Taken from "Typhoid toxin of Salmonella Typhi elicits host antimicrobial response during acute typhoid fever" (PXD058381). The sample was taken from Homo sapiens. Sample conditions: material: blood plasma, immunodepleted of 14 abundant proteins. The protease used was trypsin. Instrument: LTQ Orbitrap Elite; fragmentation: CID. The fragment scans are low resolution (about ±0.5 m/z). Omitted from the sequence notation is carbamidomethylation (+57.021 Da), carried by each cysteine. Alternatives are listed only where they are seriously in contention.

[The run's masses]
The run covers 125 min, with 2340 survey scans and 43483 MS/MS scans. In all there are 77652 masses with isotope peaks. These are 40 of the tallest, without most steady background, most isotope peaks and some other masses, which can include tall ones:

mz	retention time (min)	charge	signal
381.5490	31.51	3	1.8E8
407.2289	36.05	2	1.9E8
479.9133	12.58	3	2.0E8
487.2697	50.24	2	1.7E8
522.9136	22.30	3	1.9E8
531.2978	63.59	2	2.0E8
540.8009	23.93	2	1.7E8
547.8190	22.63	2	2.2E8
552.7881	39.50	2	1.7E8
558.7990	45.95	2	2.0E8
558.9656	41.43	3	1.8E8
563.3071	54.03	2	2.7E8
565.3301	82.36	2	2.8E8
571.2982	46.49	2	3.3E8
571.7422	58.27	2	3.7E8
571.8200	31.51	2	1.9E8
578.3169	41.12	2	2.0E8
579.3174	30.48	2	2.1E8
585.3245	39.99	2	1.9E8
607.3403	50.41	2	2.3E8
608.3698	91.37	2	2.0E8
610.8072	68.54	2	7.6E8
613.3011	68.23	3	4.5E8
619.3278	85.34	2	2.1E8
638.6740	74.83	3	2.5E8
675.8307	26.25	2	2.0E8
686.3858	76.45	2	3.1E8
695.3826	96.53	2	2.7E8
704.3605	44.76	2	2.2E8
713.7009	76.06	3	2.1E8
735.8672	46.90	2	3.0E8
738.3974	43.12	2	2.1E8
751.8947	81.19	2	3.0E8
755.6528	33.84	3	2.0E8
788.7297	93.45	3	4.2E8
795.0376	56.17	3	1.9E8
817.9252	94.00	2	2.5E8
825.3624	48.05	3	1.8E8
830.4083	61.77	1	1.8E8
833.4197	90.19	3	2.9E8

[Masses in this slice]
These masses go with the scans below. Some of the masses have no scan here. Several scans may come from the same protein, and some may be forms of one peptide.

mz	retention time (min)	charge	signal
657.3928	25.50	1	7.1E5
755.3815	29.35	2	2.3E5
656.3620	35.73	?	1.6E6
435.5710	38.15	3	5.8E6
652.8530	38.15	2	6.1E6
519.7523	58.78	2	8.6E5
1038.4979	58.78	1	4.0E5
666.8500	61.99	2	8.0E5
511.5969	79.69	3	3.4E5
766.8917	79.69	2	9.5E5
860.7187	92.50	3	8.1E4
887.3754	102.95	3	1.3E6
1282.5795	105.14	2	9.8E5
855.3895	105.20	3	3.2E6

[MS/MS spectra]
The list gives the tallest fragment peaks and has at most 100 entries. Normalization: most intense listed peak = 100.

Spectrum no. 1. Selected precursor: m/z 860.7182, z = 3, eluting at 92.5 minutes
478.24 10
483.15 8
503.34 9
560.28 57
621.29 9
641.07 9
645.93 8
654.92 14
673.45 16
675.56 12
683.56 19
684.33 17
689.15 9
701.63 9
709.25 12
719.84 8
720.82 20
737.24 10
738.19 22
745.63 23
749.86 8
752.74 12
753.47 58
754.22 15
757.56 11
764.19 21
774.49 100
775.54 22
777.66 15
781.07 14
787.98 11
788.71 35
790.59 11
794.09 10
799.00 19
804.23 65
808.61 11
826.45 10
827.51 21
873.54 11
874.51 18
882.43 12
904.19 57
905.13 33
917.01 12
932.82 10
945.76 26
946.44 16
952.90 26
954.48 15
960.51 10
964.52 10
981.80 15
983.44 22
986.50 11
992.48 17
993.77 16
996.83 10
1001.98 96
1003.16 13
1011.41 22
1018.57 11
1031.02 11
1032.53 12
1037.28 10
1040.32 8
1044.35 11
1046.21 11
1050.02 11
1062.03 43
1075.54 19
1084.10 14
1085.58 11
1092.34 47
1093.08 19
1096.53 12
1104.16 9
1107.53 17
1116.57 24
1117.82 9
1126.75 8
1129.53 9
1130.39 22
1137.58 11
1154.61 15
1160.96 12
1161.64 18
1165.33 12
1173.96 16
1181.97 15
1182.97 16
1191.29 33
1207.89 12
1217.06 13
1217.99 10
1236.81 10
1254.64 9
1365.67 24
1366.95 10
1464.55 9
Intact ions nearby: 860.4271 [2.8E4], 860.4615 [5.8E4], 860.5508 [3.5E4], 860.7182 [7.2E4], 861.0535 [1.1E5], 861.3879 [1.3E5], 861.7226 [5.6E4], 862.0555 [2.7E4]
Peptide call: SLPGESEEMM(+15.99)EEVDQVTLYSYK
Confidence: about even
Could also be: SLPGESEEM(+15.99)MEEVDQVTLYSYK (less likely)
Same sequence; the site is what is uncertain.
Source protein: Inter-alpha-trypsin inhibitor heavy chain H2 (ITIH2, P19823)
Identified fragments, assuming the first:
y4	560.28
y5	673.45
b12^2	683.56
y6	774.49
y6 isotope	775.54
b14^2	790.59
y7	873.54
b16^2	904.19
b17^2	954.48
b9	960.51
b18-H2O^2 or y8	1001.98
b19^2	1092.34
b10	1107.53
y9	1116.57
b12	1365.67
b13	1464.55

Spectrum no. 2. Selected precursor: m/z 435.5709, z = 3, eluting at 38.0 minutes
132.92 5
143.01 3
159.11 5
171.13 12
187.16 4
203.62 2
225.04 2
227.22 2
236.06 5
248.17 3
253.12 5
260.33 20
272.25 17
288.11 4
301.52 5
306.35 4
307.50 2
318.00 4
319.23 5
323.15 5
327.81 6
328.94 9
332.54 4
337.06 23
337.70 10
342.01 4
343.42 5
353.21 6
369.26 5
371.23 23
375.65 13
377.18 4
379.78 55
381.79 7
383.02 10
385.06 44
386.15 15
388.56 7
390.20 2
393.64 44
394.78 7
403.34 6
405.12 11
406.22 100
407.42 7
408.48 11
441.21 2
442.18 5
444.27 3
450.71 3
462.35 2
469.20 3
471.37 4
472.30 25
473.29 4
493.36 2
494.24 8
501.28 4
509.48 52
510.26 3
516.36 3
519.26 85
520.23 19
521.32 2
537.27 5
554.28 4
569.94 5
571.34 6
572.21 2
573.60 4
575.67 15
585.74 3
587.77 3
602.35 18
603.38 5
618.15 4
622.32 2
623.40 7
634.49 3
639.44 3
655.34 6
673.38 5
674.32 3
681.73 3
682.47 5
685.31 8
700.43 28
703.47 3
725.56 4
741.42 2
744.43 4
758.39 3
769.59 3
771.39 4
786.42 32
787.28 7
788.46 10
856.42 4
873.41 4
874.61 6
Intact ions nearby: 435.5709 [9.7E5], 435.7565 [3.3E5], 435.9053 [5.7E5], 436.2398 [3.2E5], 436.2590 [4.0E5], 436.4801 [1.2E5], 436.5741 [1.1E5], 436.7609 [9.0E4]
Peptide call: TWRNDLISATK
Confidence: almost certain
Source protein: Inter-alpha-trypsin inhibitor heavy chain H2 (ITIH2, P19823)
Identified fragments:
imm W	159.11
y2	248.17
y5^2	260.33
b2	288.11
y3	319.23
b5^2	337.06
b6^2	393.64
y4	406.22
y4 isotope	407.42
b3	444.27
b8^2	494.24
y9^2	509.48
y5	519.26
y5 isotope	520.23
y10^2	602.35
b5	673.38
b5 isotope	674.32
b6	786.42
b6 isotope	787.28

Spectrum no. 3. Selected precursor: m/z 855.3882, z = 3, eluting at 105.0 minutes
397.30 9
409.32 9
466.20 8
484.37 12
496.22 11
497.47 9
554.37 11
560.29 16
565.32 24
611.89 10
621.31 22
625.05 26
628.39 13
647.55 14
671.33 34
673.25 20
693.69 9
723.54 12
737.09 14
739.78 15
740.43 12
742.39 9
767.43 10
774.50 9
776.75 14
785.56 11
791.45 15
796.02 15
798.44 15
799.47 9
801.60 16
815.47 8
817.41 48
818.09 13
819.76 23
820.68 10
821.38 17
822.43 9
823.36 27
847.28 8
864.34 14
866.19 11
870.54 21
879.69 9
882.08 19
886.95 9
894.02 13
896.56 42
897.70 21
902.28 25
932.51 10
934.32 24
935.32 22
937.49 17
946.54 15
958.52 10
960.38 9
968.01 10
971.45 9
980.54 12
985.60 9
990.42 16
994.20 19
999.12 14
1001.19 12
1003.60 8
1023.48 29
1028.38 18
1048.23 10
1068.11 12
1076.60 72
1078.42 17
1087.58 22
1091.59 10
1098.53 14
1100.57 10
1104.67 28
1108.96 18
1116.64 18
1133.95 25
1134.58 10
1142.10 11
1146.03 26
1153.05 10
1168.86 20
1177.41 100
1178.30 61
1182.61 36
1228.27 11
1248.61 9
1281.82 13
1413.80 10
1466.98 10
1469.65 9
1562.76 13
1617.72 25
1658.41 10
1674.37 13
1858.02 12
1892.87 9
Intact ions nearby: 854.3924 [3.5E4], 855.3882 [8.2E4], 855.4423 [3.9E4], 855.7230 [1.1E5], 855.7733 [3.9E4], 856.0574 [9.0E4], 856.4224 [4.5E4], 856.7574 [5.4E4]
Peptide call: SLPGESEEMMEEVDQVTLYSYK
Confidence: highly likely
Source protein: Inter-alpha-trypsin inhibitor heavy chain H2 (ITIH2, P19823)
Identified fragments:
y3	397.30
b5-H2O	466.20
b5	484.37
y4	560.29
y5 or y11^2	673.25
y6	774.50
b17^2	946.54
b9	960.38
b10	1091.59
y9-H2O	1098.53
y9	1116.64
y19^2	1133.95
y20^2	1182.61

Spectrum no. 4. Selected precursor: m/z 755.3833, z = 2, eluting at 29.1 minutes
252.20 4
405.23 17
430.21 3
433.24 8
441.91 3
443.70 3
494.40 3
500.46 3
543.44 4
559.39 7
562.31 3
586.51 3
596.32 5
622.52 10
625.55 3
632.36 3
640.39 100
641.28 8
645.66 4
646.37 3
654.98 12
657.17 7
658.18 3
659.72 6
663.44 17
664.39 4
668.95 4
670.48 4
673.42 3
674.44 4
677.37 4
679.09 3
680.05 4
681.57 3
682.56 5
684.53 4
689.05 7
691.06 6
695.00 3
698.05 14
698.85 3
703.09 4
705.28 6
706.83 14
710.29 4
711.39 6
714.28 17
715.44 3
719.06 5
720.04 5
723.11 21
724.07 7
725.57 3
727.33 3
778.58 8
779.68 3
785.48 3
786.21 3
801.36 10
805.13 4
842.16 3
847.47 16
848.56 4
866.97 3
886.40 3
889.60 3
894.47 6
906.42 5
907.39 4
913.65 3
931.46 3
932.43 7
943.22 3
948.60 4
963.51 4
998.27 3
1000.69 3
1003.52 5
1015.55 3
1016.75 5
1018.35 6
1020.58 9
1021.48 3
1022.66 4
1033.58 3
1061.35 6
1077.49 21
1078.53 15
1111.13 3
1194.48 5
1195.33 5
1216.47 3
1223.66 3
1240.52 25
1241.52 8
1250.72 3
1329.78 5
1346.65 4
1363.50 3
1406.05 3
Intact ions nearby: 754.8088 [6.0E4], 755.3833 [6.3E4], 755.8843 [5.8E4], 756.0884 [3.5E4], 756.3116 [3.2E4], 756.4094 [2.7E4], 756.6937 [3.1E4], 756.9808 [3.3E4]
Peptide call: RIYGNQDTSSQLK
Confidence: highly likely
Source protein: Inter-alpha-trypsin inhibitor heavy chain H2 (ITIH2, P19823)
Identified fragments:
b2-H2O	252.20
a3	405.23
b3	433.24
y5	562.31
b5-H2O	586.51
y6-NH3	646.37
y6	663.44
y6 isotope	664.39
b6-H2O	714.28
y7	778.58
y7 isotope	779.68
b7	847.47
b7 isotope	848.56
y8	906.42
y8 isotope	907.39
b8-NH3	931.46
b8	948.60
y9-NH3	1003.52
y9	1020.58
y9 isotope	1021.48
y10	1077.49
y10 isotope	1078.53
y11-NH3	1223.66
y11	1240.52
y11 isotope	1241.52
b11	1250.72
b12-NH3	1346.65

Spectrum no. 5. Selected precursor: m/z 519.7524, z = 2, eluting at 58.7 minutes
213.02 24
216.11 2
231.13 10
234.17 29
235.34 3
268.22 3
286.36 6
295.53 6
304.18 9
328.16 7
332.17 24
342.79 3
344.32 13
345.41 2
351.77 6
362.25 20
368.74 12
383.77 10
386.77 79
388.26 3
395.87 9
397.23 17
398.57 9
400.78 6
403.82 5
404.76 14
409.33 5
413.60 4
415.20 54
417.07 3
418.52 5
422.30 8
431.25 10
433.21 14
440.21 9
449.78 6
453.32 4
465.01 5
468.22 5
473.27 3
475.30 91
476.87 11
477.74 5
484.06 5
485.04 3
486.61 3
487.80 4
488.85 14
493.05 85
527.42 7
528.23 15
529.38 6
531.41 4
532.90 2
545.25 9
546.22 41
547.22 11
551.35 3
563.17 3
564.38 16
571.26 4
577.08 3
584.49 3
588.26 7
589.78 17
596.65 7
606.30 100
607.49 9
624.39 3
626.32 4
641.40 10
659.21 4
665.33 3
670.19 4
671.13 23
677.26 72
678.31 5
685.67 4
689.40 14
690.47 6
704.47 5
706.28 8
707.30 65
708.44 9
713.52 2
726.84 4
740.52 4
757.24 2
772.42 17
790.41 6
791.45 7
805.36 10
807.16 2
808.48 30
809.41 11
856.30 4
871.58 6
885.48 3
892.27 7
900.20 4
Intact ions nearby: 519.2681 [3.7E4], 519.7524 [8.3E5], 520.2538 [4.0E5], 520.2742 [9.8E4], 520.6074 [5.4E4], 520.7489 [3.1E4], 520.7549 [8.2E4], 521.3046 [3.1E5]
Peptide call: (+27.99)-MATTMIQSK
Confidence: highly likely
Source protein: Inter-alpha-trypsin inhibitor heavy chain H2 (ITIH2, P19823)
Identified fragments:
b2-H2O	213.02
b2	231.13
y2	234.17
a3	304.18
b3	332.17
y3	362.25
y7^2	404.76
b4-H2O	415.20
b4	433.21
y4	475.30
b5-H2O	546.22
b5-H2O isotope	547.22
b5	564.38
y5	606.30
y5 isotope	607.49
b6	677.26
b6 isotope	678.31
y6-H2O	689.40
y6	707.30
y6 isotope	708.44
y7-H2O	790.41
y7-NH3	791.45
b7	805.36
y7	808.48
y7 isotope	809.41

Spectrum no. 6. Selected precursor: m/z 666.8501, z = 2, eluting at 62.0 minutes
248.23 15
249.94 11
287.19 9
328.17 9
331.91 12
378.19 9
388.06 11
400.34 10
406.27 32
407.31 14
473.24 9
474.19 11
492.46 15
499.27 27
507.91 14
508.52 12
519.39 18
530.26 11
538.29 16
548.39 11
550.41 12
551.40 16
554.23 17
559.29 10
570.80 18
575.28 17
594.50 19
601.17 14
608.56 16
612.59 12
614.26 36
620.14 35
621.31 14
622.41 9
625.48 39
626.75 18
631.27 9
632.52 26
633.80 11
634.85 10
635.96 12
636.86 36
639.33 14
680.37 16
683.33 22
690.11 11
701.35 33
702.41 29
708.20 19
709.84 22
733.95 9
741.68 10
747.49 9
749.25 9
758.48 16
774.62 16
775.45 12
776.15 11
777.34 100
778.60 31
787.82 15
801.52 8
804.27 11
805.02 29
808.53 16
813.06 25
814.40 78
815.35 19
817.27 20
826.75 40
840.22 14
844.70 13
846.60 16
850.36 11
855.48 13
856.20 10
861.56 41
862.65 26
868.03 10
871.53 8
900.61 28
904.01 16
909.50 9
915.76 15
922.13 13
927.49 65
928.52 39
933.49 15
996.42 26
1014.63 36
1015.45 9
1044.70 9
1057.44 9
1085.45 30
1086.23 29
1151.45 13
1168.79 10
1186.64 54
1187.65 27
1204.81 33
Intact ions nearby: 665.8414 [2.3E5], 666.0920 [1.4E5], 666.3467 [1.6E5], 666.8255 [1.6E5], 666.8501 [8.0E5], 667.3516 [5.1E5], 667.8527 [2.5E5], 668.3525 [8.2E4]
Relative to scan 2, this peptide measures about 27.99 Da heavier. Shared peaks include scan 2's y2, y4 and y5. Shifted by that mass: that scan's b5 to 701.35, b6 to 814.40.
Peptide call: (+27.99)-TWRNDLISATK
Confidence: highly likely
Source protein: Inter-alpha-trypsin inhibitor heavy chain H2 (ITIH2, P19823)
Identified fragments:
y2	248.23
y4	406.27
y5	519.39
y6	632.52
b5-H2O	683.33
b5	701.35
y7	747.49
b6	814.40
b6 isotope	815.35
y8	861.56
y8 isotope	862.65
b7-H2O	909.50
b7	927.49
b7 isotope	928.52
b8	1014.63
b8 isotope	1015.45
b10	1186.64
b10 isotope	1187.65

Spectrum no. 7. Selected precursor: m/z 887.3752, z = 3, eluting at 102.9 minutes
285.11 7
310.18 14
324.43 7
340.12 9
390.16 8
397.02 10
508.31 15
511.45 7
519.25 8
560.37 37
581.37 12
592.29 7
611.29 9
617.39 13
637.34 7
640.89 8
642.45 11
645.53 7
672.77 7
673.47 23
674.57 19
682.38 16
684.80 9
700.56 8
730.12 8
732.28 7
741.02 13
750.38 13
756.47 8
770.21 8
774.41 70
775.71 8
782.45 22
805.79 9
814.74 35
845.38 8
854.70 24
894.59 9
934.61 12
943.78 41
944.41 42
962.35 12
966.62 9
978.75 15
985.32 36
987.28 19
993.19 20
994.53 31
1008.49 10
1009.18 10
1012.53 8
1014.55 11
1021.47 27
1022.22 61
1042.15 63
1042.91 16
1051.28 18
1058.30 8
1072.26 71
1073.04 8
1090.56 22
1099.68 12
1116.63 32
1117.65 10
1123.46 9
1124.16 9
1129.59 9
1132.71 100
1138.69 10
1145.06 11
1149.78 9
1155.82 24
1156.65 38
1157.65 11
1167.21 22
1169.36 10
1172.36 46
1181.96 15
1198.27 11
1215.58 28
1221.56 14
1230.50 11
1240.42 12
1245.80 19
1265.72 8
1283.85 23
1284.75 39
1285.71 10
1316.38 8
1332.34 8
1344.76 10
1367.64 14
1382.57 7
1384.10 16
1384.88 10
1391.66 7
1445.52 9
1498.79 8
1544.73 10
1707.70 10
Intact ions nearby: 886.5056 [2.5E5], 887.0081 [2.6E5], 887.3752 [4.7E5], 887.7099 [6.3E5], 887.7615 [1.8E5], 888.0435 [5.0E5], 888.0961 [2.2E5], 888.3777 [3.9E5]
Peptide call: SLPGES(+79.97)EEM(+15.99)MEEVDQVTLYSYK
Confidence: about even
Could also be: SLPGES(+79.97)EEMM(+15.99)EEVDQVTLYSYK (less likely); S(+79.97)LPGESEEMM(+15.99)EEVDQVTLYSYK (less likely)
Same sequence; the site is what is uncertain.
Source protein: Inter-alpha-trypsin inhibitor heavy chain H2 (ITIH2, P19823)
Identified fragments, assuming the first:
y2	310.18
y4	560.37
y11^2	672.77
y5	673.47
b7-H3PO4	682.38
y6-H2O	756.47
y6	774.41
b15-H3PO4^2	845.38
b15^2	894.59
b16^2	943.78
b17-H2O^2	985.32
b17^2	994.53
b18-H2O^2	1042.15
b18^2	1051.28
y9-NH3	1099.68
y9	1116.63
y9 isotope	1117.65
b19^2	1132.71
b20-H2O^2	1167.21
b10-H2O	1169.36
y19^2 or y20-H3PO4^2	1181.96
y10	1215.58
y20^2	1230.50
b11	1316.38
y11	1344.76
b12	1445.52
b13	1544.73

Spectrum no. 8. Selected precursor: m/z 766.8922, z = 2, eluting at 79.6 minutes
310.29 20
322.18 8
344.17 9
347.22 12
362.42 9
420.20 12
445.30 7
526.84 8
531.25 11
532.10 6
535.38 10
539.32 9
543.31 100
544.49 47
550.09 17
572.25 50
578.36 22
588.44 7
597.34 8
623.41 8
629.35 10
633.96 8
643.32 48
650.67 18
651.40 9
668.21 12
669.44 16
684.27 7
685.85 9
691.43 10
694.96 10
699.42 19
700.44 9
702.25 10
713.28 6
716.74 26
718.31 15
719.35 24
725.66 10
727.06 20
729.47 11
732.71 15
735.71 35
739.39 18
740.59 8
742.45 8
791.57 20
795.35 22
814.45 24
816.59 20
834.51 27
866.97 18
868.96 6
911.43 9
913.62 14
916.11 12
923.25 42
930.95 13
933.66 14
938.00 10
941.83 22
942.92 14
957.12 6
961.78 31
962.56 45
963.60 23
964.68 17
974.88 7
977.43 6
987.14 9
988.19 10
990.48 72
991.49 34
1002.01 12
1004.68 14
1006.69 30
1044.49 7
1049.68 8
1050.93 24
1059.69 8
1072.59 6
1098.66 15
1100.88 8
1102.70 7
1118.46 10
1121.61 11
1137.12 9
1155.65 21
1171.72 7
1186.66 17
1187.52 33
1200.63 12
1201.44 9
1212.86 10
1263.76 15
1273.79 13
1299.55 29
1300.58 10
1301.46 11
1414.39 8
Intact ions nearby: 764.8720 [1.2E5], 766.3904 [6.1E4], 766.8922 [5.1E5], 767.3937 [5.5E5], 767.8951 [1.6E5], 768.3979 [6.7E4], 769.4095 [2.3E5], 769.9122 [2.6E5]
Peptide call: TFEGHFDGVPVISK
Confidence: almost certain
Source protein: Inter-alpha-trypsin inhibitor heavy chain H2 (ITIH2, P19823)
Identified fragments:
y3	347.22
y5	543.31
y5 isotope	544.49
b5	572.25
y11^2	578.36
y12^2	643.32
a6	691.43
y7	699.42
y7 isotope	700.44
b6	719.35
y8	814.45
b7	834.51
y9	961.78
b9	990.48
b9 isotope	991.49
y10	1098.66
y11	1155.65
b11	1186.66

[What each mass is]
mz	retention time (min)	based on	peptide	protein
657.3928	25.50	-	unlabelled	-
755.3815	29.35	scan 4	RIYGNQDTSSQLK	ITIH2
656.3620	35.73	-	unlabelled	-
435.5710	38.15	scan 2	TWRNDLISATK	ITIH2
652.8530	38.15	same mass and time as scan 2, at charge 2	TWRNDLISATK	ITIH2
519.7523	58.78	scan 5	(+27.99)-MATTMIQSK	ITIH2
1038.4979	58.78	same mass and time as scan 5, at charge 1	(+27.99)-MATTMIQSK	ITIH2
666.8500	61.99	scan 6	(+27.99)-TWRNDLISATK	ITIH2
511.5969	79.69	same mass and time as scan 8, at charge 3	TFEGHFDGVPVISK	ITIH2
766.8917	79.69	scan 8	TFEGHFDGVPVISK	ITIH2
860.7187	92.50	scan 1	SLPGESEEMM(+15.99)EEVDQVTLYSYK (site uncertain)	ITIH2
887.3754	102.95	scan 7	SLPGES(+79.97)EEM(+15.99)MEEVDQVTLYSYK (site uncertain)	ITIH2
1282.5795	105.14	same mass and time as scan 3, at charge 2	SLPGESEEMMEEVDQVTLYSYK	ITIH2
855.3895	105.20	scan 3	SLPGESEEMMEEVDQVTLYSYK	ITIH2

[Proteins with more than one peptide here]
- Scans 1, 2, 3, 4, 5, 6, 7 and 8: 5 peptides of Inter-alpha-trypsin inhibitor heavy chain H2 (ITIH2, P19823). These scans cover residues 55-76, 85-93, 229-242, 357-367 and 475-487 of its 946 residues.